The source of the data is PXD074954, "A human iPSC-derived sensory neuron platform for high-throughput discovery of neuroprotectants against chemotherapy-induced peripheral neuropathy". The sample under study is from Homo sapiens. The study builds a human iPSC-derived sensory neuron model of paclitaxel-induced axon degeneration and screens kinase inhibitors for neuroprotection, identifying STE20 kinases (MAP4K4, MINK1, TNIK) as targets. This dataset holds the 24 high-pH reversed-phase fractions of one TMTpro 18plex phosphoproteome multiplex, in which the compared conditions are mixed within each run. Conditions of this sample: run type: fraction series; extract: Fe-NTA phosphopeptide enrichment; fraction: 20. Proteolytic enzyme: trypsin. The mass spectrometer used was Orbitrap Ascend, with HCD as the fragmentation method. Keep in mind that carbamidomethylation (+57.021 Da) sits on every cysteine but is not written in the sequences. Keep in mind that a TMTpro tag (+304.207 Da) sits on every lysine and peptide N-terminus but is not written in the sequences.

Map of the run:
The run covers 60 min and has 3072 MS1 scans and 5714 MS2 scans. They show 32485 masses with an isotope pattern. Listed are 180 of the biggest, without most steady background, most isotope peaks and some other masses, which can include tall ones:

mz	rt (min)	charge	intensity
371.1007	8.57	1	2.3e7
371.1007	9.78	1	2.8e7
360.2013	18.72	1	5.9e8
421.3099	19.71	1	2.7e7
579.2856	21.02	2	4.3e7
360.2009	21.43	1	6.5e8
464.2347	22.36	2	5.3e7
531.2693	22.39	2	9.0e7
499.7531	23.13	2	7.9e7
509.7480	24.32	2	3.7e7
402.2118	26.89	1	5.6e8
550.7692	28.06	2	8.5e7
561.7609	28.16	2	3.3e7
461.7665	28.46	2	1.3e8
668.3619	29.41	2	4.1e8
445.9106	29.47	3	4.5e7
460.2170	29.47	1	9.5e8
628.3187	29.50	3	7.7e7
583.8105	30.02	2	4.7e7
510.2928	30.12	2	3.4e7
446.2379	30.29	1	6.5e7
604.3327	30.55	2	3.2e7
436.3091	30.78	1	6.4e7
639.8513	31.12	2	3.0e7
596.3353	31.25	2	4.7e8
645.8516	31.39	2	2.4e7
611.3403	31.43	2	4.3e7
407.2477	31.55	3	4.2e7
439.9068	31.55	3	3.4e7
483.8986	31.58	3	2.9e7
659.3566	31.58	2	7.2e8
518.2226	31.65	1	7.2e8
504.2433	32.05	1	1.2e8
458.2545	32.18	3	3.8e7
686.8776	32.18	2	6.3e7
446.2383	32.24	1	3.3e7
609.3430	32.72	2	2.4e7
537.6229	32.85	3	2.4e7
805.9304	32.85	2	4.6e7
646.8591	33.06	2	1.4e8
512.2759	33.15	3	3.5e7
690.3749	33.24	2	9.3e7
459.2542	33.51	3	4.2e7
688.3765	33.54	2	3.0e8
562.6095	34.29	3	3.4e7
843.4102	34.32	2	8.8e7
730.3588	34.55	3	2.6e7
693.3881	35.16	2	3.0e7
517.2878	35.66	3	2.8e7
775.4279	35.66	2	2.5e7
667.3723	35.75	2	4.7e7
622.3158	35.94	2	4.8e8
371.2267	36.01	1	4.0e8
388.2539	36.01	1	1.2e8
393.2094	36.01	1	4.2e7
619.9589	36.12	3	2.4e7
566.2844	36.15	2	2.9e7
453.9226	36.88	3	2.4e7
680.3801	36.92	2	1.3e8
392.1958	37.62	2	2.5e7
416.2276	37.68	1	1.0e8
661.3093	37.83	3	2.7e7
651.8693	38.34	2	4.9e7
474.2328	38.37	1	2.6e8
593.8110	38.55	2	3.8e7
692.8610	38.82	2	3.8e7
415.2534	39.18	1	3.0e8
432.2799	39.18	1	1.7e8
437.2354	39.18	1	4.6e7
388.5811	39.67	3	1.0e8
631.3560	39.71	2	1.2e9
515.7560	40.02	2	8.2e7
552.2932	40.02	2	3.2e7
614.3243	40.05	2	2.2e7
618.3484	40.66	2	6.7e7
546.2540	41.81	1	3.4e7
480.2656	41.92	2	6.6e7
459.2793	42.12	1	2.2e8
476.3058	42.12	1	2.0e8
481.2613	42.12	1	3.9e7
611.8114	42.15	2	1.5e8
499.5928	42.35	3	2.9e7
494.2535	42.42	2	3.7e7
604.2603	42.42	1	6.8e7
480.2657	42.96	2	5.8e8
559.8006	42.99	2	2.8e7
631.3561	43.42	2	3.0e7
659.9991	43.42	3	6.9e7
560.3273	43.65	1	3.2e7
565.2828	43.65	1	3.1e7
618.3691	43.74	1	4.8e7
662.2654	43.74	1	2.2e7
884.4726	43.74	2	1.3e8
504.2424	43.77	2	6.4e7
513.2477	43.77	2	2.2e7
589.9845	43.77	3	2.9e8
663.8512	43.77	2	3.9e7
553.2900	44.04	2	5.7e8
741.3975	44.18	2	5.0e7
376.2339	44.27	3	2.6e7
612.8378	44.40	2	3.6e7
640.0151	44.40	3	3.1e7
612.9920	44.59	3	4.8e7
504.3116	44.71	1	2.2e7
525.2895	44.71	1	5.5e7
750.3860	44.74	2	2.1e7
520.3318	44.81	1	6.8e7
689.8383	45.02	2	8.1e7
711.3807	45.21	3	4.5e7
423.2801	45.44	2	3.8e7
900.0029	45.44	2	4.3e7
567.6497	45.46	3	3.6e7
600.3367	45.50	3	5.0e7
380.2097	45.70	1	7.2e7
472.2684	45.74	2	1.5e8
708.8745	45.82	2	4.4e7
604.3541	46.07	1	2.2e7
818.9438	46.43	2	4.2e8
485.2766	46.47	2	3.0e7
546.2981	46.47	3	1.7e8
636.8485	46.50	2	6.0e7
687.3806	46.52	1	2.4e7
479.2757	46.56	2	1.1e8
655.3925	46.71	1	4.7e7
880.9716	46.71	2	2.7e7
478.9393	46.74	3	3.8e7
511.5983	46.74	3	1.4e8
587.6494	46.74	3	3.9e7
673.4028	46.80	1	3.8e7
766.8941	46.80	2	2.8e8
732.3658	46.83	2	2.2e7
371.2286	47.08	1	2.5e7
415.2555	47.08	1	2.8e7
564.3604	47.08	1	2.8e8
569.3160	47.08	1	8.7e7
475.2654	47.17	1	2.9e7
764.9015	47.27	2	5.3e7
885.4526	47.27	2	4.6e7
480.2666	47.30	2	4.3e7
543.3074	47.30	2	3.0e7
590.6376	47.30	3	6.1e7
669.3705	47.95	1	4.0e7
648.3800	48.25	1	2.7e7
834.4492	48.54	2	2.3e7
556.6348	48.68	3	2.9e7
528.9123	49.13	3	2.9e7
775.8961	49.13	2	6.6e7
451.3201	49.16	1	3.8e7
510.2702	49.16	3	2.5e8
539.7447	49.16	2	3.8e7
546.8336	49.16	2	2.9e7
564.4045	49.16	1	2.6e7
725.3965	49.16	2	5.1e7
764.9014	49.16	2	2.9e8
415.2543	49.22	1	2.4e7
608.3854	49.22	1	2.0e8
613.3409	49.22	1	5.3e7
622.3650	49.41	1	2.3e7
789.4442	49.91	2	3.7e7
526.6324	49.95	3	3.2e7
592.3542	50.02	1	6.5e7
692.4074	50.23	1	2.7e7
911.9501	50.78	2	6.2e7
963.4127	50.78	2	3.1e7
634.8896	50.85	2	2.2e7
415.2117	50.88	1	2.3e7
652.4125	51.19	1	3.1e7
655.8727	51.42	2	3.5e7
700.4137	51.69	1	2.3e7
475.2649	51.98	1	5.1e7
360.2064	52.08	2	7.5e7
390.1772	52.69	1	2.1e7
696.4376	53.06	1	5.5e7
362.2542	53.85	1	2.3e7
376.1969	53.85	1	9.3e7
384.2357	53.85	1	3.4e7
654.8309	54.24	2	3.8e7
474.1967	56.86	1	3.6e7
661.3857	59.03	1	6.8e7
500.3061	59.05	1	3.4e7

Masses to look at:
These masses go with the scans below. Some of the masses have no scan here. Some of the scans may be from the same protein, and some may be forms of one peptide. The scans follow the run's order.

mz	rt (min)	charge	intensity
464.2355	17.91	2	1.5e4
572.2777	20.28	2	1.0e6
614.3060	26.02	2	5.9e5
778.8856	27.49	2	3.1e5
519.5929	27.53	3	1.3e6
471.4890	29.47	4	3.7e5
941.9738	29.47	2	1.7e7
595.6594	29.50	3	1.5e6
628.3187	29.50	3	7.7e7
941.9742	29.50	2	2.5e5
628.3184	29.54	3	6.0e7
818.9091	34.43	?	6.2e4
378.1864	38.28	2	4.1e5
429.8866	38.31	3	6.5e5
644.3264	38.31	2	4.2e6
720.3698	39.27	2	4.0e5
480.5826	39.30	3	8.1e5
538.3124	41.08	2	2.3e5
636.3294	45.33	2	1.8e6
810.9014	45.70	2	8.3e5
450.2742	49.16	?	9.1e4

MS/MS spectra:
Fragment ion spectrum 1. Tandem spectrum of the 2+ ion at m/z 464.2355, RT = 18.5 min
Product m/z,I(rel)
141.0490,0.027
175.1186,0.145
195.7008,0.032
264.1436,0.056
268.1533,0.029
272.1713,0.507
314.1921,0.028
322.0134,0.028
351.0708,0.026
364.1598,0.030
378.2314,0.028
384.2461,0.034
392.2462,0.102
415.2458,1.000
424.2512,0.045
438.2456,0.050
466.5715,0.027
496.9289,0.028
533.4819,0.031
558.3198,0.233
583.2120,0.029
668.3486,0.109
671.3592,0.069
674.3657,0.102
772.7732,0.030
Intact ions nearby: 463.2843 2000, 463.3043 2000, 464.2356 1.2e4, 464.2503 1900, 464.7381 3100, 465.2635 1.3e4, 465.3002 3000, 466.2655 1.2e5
Peak identities: none made
Leading candidate: unknown

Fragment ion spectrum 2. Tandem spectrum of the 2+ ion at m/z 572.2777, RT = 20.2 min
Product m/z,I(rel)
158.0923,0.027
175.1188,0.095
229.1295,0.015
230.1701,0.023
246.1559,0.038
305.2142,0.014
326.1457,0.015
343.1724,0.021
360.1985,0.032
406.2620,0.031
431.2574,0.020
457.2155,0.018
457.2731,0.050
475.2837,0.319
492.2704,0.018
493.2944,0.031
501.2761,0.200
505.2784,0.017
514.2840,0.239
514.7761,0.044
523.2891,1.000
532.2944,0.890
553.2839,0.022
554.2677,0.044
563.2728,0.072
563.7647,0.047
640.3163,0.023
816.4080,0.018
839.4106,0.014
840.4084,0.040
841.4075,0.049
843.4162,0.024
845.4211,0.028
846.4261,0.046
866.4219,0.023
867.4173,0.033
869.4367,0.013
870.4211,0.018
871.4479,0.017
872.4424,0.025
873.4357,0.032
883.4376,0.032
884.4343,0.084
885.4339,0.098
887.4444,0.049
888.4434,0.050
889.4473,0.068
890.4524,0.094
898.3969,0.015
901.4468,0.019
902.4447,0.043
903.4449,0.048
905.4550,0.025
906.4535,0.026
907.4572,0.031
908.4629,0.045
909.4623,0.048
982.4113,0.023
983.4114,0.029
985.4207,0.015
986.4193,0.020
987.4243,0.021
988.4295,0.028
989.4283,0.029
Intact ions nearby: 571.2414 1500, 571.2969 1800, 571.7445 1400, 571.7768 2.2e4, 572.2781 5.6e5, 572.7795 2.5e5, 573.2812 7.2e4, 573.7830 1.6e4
Peak identities: 175.1188 is y1 +R, 246.1559 is y2 +A, 360.1985 is y3 +N, 406.2620 is b1 +T, 898.3969 is b5, 158.0923 is y1-NH3, 229.1295 is y2-NH3, 343.1724 is y3-NH3, 457.2155 is y4-NH3, 554.2677 is y5-NH3, 640.3163 is y6-H3PO4, 475.2837 is b2-H3PO4, 523.2891 is p-H3PO4++, 563.2728 is p-H2O++, 563.7647 is p-NH3++, 326.1457 is int(PNN), 305.2142 is tag ion
Leading candidate: TS(ph)PNNAR (prob. 0.99)
From: Chromodomain Y-like protein (CDYL, Q9Y232)

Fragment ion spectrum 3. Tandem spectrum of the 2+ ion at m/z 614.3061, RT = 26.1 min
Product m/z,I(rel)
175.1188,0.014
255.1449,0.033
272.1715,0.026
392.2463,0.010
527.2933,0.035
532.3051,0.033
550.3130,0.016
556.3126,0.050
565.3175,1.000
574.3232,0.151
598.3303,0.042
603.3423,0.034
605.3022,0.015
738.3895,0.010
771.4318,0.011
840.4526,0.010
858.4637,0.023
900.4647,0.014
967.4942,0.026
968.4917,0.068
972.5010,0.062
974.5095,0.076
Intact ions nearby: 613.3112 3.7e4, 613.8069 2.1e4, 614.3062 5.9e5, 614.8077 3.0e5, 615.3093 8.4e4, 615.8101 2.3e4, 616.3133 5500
Peak identities: 175.1188 is y1 +R, 272.1715 is y2 +P, 527.2933 is y5 +PAS, 598.3303 is y6 +A, 392.2463 is b1 +S, 255.1449 is y2-NH3, 738.3895 is y8-H3PO4, 532.3051 is b3-H3PO4, 603.3423 is b4-H3PO4, 771.4318 is b6-H3PO4, 858.4637 is b7-H3PO4, 565.3175 is p-H3PO4++, 605.3022 is p-H2O++
Leading candidate: SAS(ph)APASPR (prob. 0.98)
From: Catenin delta-2 (CTNND2, Q9UQB3)

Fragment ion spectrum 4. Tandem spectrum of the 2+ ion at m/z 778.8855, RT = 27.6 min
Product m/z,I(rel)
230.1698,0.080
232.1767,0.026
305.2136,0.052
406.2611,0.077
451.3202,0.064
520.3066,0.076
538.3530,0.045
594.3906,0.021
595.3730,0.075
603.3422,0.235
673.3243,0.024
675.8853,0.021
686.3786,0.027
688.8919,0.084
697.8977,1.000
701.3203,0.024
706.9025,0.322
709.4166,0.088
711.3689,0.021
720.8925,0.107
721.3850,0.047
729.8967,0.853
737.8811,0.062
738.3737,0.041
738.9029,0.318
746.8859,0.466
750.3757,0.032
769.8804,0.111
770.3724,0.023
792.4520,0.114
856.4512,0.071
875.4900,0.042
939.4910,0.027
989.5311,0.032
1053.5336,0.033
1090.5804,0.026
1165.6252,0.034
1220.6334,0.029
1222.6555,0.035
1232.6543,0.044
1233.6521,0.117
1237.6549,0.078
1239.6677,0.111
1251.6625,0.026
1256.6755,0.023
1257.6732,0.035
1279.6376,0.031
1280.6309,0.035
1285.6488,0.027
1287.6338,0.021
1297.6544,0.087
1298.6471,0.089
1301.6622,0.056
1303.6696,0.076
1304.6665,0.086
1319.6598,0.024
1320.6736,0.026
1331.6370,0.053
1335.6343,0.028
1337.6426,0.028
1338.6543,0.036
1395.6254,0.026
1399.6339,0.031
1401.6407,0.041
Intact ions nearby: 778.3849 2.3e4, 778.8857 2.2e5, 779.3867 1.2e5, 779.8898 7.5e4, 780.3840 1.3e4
Peak identities: 451.3202 is y1 +K, 538.3530 is y2 +S, 595.3730 is y3 +G, 709.4166 is y4 +N, 856.4512 is y5 +M(ox), 406.2611 is b1 +T, 520.3066 is b2 +N, 701.3203 is b3 +T(ph), 792.4520 is y5-CH4SO, 939.4910 is y6-H3PO4, 1053.5336 is y7-H3PO4, 603.3422 is b3-H3PO4, 750.3757 is b4-H3PO4, 673.3243 is a3, 729.8967 is p-H3PO4++, 746.8859 is p-CH4SO++, 769.8804 is p-H2O++, 770.3724 is p-NH3++, 305.2136 is tag ion
Leading candidate: TNT(ph)M(ox)NGSK (prob. 0.99)
From: Protein enabled homolog (ENAH, Q8N8S7)

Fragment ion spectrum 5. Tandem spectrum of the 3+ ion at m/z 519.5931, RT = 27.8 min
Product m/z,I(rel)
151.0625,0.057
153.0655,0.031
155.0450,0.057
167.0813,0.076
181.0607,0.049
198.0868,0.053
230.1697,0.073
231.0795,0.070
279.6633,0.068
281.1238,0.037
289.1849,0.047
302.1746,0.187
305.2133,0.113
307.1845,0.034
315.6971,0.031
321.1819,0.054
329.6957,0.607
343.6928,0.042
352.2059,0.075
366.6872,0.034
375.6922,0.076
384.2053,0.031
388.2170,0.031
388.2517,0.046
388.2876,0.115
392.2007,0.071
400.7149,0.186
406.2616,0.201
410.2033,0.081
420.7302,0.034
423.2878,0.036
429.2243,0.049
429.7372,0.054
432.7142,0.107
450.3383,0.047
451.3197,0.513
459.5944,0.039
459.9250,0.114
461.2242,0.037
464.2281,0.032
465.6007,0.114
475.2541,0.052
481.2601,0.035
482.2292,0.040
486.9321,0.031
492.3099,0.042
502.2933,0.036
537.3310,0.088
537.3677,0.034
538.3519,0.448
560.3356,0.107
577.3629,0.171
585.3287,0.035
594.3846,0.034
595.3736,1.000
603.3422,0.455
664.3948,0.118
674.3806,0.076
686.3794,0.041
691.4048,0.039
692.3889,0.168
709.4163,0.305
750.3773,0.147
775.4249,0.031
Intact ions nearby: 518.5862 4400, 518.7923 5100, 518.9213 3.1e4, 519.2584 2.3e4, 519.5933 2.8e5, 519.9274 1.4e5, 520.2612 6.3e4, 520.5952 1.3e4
Same neutral mass as scan 4, in a different charge state and at about the same time. Shared peaks include that scan's b1, y1, y2, y3 and y4.
Peak identities: 451.3197 is y1 +K, 538.3519 is y2 +S, 595.3736 is y3 +G, 709.4163 is y4 +N, 406.2616 is b1 +T, 577.3629 is y3-H2O, 289.1849 is y3-H2O++, 691.4048 is y4-H2O, 692.3889 is y4-NH3, 502.2933 is b2-H2O, 603.3422 is b3-H3PO4, 750.3773 is b4-H3PO4, 492.3099 is a2, 486.9321 is p-H3PO4+++, 305.2133 is tag ion
Leading candidate: TNT(ph)M(ox)NGSK (prob. 0.90); else T(ph)NTM(ox)NGSK (prob. 0.10)
The fragments leave the site open.
From: Protein enabled homolog (ENAH, Q8N8S7)

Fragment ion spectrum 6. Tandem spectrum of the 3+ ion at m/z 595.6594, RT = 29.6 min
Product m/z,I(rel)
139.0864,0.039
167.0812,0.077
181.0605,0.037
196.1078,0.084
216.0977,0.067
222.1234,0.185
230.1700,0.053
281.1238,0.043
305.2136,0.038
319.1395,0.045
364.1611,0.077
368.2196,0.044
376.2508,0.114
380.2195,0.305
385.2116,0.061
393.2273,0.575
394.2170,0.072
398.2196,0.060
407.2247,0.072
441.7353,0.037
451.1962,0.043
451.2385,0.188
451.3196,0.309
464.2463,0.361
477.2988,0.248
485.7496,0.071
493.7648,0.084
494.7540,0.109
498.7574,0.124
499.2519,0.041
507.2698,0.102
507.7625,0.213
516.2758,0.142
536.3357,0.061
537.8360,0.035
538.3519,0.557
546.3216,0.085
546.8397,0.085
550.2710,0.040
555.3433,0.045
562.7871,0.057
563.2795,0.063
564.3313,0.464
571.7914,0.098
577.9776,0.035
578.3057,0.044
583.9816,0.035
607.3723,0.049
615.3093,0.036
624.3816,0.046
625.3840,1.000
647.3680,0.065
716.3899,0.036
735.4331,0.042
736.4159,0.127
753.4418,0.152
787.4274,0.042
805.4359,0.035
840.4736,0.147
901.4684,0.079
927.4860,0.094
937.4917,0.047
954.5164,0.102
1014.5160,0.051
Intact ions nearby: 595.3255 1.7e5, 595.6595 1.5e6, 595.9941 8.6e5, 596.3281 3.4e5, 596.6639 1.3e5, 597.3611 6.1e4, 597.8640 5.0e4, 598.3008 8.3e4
Peak identities: none made
Leading candidate: not identified

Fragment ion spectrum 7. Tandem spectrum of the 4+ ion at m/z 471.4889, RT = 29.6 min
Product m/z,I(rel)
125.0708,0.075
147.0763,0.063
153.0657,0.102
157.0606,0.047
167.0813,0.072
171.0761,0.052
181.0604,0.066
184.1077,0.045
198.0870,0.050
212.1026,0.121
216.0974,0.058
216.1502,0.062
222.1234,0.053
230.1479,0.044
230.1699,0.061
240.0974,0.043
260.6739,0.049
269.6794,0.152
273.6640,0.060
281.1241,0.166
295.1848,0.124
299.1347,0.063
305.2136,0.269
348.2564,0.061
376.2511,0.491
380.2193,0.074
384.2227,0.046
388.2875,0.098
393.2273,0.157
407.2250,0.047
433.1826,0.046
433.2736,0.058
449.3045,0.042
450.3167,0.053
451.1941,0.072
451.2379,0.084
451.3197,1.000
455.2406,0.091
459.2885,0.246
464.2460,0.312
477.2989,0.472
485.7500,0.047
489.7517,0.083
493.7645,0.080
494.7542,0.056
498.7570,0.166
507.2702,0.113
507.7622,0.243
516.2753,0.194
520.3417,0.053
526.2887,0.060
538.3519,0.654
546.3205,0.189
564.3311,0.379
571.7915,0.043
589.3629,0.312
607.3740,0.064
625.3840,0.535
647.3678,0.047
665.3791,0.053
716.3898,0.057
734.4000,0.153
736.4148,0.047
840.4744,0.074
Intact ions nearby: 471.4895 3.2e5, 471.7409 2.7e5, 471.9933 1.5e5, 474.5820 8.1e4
Peak identities: 451.3197 is y1 +K, 538.3519 is y2 +S, 269.6794 is y2++, 625.3840 is y3 +S, 840.4744 is y5 +SQ, 526.2887 is y7++ +PN, 376.2511 is b1 +A, 477.2989 is b2 +T, 564.3311 is b3 +S, 665.3791 is b4 +T, 520.3417 is y2-H2O, 260.6739 is y2-H2O++, 607.3740 is y3-H2O, 736.4148 is y4-NH3, 459.2885 is b2-H2O, 546.3205 is b3-H2O, 647.3678 is b4-H2O, 734.4000 is b5-H3PO4, 348.2564 is a1, 449.3045 is a2, 184.1077 is int(PN-CO), 198.0870 is int(SQ-H2O), 212.1026 is int(PN), 216.0974 is int(SQ), 281.1241 is int(PNS-H2O), 299.1347 is int(PNS), 305.2136 is tag ion
Leading candidate: ATSTS(ph)PNSQSSK (prob. 0.98)
From: Protein PRRC2C (PRRC2C, Q9Y520)

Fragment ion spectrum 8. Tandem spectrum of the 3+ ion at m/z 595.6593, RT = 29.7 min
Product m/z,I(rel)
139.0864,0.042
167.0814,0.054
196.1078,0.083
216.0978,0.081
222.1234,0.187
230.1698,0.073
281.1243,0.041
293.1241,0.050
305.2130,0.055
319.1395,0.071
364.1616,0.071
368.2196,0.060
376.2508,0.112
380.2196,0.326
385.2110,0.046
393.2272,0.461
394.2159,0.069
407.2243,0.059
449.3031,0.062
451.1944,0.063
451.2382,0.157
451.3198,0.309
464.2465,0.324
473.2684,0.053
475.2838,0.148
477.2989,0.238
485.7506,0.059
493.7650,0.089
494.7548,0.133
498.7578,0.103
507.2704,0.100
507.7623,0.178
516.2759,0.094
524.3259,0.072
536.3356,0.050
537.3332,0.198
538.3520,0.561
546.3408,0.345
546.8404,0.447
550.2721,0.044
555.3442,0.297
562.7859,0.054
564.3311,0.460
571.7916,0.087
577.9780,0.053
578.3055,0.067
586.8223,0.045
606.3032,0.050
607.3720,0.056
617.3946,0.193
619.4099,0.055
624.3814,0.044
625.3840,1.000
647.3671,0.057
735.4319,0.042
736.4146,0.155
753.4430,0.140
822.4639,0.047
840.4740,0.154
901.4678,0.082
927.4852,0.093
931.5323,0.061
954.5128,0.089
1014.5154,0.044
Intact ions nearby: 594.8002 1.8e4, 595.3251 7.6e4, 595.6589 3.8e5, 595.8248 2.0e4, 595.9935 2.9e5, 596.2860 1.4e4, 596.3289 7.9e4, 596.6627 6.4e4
Peak identities: none made
Leading candidate: unknown

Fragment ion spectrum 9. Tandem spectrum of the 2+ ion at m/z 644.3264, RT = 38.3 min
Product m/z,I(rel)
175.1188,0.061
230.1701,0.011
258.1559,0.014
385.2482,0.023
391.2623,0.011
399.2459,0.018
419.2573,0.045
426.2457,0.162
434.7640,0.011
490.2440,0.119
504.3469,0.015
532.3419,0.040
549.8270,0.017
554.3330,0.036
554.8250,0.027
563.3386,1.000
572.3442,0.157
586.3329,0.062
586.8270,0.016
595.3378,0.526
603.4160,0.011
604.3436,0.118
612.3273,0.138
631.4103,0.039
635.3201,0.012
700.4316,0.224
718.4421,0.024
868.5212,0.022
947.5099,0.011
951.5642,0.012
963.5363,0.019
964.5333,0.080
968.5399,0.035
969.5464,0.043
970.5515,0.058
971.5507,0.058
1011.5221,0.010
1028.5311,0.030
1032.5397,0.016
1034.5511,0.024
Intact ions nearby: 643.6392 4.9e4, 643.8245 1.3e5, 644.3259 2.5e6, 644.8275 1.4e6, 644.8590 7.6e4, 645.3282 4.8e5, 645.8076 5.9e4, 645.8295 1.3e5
Peak identities: 175.1188 is y1 +R, 490.2440 is y4 +PAM(ox), 419.2573 is b1 +N, 532.3419 is b2 +L, 631.4103 is b3 +V, 258.1559 is y2-CH4SO, 426.2457 is y4-CH4SO, 700.4316 is b4-H3PO4, 868.5212 is b6-H3PO4, 391.2623 is a1, 504.3469 is a2, 603.4160 is a3, 595.3378 is p-H3PO4++, 612.3273 is p-CH4SO++, 635.3201 is p-H2O++
Leading candidate: NLVS(ph)PAM(ox)R (prob. 0.99)
From: Nuclear receptor coactivator 6 (NCOA6, Q14686)

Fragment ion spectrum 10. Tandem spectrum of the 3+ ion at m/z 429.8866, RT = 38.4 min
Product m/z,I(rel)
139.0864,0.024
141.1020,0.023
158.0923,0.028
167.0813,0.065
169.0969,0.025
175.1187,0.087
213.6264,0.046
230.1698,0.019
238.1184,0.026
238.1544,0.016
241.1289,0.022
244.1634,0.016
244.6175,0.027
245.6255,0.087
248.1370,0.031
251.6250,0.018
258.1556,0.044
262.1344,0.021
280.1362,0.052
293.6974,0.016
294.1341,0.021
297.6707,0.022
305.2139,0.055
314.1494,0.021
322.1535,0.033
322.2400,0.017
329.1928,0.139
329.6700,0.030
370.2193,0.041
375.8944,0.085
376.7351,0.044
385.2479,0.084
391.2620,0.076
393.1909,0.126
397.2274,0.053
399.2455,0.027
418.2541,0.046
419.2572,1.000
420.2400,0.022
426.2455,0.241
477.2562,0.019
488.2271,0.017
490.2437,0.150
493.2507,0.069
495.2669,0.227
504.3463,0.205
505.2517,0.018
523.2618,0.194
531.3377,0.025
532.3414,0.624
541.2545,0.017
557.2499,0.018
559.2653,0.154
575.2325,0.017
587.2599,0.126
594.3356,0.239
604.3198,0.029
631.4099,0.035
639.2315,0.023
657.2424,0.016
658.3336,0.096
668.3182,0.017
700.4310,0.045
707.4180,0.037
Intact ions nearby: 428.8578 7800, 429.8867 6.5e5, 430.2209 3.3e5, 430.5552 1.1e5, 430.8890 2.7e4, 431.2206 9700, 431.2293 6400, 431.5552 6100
The same neutral mass as scan 9, at another charge and at about the same time. Shared peaks include scan 9's b1, b2, b3, y1 and y4.
Peak identities: 175.1187 is y1 +R, 322.1535 is y2 +M(ox), 393.1909 is y3 +A, 490.2437 is y4 +P, 245.6255 is y4++, 657.2424 is y5 +S(ph), 419.2572 is b1 +N, 532.3414 is b2 +L, 631.4099 is b3 +V, 158.0923 is y1-NH3, 258.1556 is y2-CH4SO, 329.1928 is y3-CH4SO, 426.2455 is y4-CH4SO, 213.6264 is y4-CH4SO++, 559.2653 is y5-H3PO4, 639.2315 is y5-H2O, 280.1362 is y5-H3PO4++, 658.3336 is y6-H3PO4, 329.6700 is y6-H3PO4++, 700.4310 is b4-H3PO4, 391.2620 is a1, 504.3463 is a2, 397.2274 is p-H3PO4+++, 141.1020 is int(PA-CO), 169.0969 is int(PA), 305.2139 is tag ion
Leading candidate: NLVS(ph)PAM(ox)R (prob. 0.99)
From: Nuclear receptor coactivator 6 (NCOA6, Q14686)

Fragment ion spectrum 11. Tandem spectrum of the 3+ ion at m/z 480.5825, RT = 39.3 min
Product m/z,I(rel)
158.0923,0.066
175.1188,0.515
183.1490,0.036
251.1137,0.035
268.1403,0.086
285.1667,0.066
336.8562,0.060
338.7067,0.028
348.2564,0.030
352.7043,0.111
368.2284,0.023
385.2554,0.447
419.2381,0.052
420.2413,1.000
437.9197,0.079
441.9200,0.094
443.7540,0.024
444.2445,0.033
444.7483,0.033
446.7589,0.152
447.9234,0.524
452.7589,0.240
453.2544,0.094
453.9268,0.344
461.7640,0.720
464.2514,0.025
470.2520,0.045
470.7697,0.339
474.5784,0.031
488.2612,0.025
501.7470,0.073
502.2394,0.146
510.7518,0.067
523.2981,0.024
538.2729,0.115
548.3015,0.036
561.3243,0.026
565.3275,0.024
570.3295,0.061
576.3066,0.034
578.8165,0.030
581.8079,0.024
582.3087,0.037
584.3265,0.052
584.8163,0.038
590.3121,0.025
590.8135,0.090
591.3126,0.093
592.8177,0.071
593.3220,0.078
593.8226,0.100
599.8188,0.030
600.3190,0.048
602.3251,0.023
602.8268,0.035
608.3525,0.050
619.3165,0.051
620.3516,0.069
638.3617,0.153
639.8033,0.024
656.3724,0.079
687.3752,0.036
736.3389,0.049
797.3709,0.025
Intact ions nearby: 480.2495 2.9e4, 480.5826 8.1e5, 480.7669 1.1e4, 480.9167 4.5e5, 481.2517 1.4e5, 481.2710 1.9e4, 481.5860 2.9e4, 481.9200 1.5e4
Peak identities: 175.1188 is y1 +R, 385.2554 is y3 +PI, 736.3389 is y6 +PSS(ph), 510.7518 is y8++ +QR, 420.2413 is b1 +D, 548.3015 is b2 +Q, 352.7043 is b3++ +R, 444.7483 is b5++ +PS, 158.0923 is y1-NH3, 368.2284 is y3-NH3, 638.3617 is y6-H3PO4, 461.7640 is y8-H3PO4++, 501.7470 is y8-H2O++, 502.2394 is y8-NH3++, 687.3752 is b3-NH3, 584.3265 is b8-H3PO4++, 447.9234 is p-H3PO4+++, 474.5784 is p-H2O+++, 285.1667 is int(QR)
Leading candidate: DQRPSS(ph)PIR (prob. 0.98)
From: Zinc finger CCCH domain-containing protein 13 (ZC3H13, Q5T200)

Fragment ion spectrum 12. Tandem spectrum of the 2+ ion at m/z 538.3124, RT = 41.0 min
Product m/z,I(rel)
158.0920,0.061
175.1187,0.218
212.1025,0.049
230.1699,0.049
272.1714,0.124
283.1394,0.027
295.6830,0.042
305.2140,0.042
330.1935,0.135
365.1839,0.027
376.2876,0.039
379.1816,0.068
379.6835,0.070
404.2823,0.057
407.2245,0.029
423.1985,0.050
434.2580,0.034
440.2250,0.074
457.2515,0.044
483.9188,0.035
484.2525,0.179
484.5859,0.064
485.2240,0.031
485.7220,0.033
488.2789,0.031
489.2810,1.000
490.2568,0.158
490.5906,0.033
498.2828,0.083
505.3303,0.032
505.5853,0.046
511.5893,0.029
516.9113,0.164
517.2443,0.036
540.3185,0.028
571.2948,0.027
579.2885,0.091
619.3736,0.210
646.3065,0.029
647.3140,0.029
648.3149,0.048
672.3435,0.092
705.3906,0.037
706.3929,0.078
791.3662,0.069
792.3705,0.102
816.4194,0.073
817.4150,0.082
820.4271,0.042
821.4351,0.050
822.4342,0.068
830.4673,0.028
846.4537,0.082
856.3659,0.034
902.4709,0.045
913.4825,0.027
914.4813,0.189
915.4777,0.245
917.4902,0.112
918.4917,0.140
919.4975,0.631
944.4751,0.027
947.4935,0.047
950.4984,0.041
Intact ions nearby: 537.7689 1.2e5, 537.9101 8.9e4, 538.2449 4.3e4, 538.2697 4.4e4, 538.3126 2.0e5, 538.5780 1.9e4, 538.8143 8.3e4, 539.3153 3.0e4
Peak identities: 175.1187 is y1 +R, 457.2515 is y4 +PNA, 571.2948 is y5 +N, 672.3435 is y6 +T, 404.2823 is b1 +V, 505.3303 is b2 +T, 619.3736 is b3 +N, 830.4673 is b5 +PN, 158.0920 is y1-NH3, 440.2250 is y4-NH3, 376.2876 is a1, 305.2140 is tag ion
Leading candidate: VTNPNAR (prob. 0.70); else anything else (prob. 0.30)
From: Large ribosomal subunit protein eL32 (RPL32, P62910), if the peptide is right

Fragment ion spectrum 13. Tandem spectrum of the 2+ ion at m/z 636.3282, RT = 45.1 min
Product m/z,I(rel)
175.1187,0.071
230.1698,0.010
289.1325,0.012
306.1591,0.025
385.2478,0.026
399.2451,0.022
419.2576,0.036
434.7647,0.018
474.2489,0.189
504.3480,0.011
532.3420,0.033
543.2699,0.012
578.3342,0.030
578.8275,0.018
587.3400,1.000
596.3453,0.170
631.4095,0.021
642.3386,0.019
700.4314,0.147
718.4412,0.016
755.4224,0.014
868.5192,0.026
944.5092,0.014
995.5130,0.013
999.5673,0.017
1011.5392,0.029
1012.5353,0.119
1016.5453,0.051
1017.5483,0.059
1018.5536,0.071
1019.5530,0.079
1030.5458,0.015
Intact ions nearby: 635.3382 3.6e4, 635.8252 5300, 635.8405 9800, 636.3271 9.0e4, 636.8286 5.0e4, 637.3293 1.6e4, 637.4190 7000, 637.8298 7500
Compared with scan 10, the neutral mass is about 16.00 Da lighter. Shared peaks include scan 10's b1, b2, b3 and y1. Shifted by that mass: scan 10's y2 to 306.1591, y4 to 474.2489.
Peak identities: 175.1187 is y1 +R, 306.1591 is y2 +M, 474.2489 is y4 +PA, 419.2576 is b1 +N, 532.3420 is b2 +L, 631.4095 is b3 +V, 289.1325 is y2-NH3, 543.2699 is y5-H3PO4, 642.3386 is y6-H3PO4, 755.4224 is y7-H3PO4, 700.4314 is b4-H3PO4, 868.5192 is b6-H3PO4, 999.5673 is b7-H3PO4, 504.3480 is a2, 587.3400 is p-H3PO4++
Leading candidate: NLVS(ph)PAMR (prob. 0.99)
From: Nuclear receptor coactivator 6 (NCOA6, Q14686)

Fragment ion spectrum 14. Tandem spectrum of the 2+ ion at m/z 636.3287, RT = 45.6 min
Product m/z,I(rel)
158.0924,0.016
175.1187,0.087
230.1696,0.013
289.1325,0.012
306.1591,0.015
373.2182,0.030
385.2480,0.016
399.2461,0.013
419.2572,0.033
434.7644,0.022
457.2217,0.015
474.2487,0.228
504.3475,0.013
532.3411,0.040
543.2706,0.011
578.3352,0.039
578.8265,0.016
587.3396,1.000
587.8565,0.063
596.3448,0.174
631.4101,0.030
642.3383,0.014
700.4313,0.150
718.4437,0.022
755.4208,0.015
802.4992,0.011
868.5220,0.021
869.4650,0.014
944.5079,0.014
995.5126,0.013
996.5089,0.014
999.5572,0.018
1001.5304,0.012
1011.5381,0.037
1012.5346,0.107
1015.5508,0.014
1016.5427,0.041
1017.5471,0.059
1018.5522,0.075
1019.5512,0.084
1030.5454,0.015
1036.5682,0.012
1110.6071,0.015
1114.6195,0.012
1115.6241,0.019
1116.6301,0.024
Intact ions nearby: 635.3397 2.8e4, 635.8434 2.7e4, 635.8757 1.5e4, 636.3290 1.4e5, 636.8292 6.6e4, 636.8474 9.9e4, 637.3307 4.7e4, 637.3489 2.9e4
Same precursor as scan 13. Shared peaks include that scan's b1, b2, b3, y1, y2 and y4.
Peak identities: 175.1187 is y1 +R, 306.1591 is y2 +M, 474.2487 is y4 +PA, 419.2572 is b1 +N, 532.3411 is b2 +L, 631.4101 is b3 +V, 158.0924 is y1-NH3, 289.1325 is y2-NH3, 457.2217 is y4-NH3, 543.2706 is y5-H3PO4, 642.3383 is y6-H3PO4, 755.4208 is y7-H3PO4, 700.4313 is b4-H3PO4, 868.5220 is b6-H3PO4, 999.5572 is b7-H3PO4, 504.3475 is a2, 587.3396 is p-H3PO4++
Leading candidate: NLVS(ph)PAMR (prob. 0.99)
From: Nuclear receptor coactivator 6 (NCOA6, Q14686)

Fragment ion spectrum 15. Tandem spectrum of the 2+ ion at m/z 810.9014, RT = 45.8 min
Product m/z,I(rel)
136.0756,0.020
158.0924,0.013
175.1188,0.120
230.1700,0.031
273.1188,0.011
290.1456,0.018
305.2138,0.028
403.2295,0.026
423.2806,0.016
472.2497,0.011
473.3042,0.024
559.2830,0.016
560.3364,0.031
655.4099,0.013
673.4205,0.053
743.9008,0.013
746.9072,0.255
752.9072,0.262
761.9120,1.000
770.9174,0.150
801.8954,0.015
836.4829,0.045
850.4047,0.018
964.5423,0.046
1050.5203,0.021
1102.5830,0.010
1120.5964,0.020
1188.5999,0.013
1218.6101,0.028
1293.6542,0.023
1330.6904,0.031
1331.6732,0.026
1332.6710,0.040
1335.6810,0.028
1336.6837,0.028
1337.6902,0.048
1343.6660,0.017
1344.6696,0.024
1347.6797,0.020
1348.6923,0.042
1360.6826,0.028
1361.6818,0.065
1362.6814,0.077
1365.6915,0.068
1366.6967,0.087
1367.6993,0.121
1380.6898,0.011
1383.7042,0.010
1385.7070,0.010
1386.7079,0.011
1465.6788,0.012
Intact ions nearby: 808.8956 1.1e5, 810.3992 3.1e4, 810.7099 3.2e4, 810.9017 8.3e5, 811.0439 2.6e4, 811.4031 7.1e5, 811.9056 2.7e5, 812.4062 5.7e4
Peak identities: 175.1188 is y1 +R, 290.1456 is y2 +D, 403.2295 is y3 +I, 473.3042 is b2 +PA, 560.3364 is b3 +S, 673.4205 is b4 +L, 836.4829 is b5 +Y, 964.5423 is b6 +Q, 158.0924 is y1-NH3, 273.1188 is y2-NH3, 472.2497 is y4-H3PO4, 559.2830 is y5-H3PO4, 850.4047 is y7-H3PO4, 1050.5203 is y9-H3PO4, 655.4099 is b4-H2O, 1120.5964 is b8-H3PO4, 761.9120 is p-H3PO4++, 801.8954 is p-H2O++, 136.0756 is immonium Y, 305.2138 is tag ion
Leading candidate: PASLYQSS(ph)IDR (prob. 0.75); else PASLYQS(ph)SIDR (prob. 0.20)
The fragments leave the site open.
From: Isoform 9 of Sorbin and SH3 domain-containing protein 2 (SORBS2, O94875-9) (or a close relative)

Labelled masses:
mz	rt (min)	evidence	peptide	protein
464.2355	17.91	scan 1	unlabelled	-
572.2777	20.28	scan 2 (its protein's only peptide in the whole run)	TS(ph)PNNAR	CDYL (rests on one peptide)
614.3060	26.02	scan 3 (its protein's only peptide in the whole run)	SAS(ph)APASPR	CTNND2 (rests on one peptide)
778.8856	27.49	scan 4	TNT(ph)M(ox)NGSK	ENAH
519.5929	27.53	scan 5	TNT(ph)M(ox)NGSK (site uncertain)	ENAH
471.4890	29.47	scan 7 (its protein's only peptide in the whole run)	ATSTS(ph)PNSQSSK	PRRC2C (rests on one peptide)
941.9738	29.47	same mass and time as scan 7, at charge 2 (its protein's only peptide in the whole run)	ATSTS(ph)PNSQSSK	PRRC2C (rests on one peptide)
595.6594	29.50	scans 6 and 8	unlabelled	-
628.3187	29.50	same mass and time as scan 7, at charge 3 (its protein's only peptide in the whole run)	ATSTS(ph)PNSQSSK	PRRC2C (rests on one peptide)
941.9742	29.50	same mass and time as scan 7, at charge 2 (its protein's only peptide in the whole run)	ATSTS(ph)PNSQSSK	PRRC2C (rests on one peptide)
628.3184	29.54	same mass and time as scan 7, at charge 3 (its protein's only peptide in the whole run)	ATSTS(ph)PNSQSSK	PRRC2C (rests on one peptide)
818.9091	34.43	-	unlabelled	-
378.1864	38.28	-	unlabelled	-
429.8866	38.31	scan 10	NLVS(ph)PAM(ox)R	NCOA6
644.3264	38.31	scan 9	NLVS(ph)PAM(ox)R	NCOA6
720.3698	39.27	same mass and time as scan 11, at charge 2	DQRPSS(ph)PIR	ZC3H13
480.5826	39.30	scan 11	DQRPSS(ph)PIR	ZC3H13
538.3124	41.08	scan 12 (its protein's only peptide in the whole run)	VTNPNAR (uncertain)	RPL32, if the peptide is right (rests on one peptide)
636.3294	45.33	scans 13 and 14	NLVS(ph)PAMR	NCOA6
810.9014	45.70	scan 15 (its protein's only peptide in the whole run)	PASLYQSS(ph)IDR (site uncertain)	SORBS2 (or a close relative) (rests on one peptide)
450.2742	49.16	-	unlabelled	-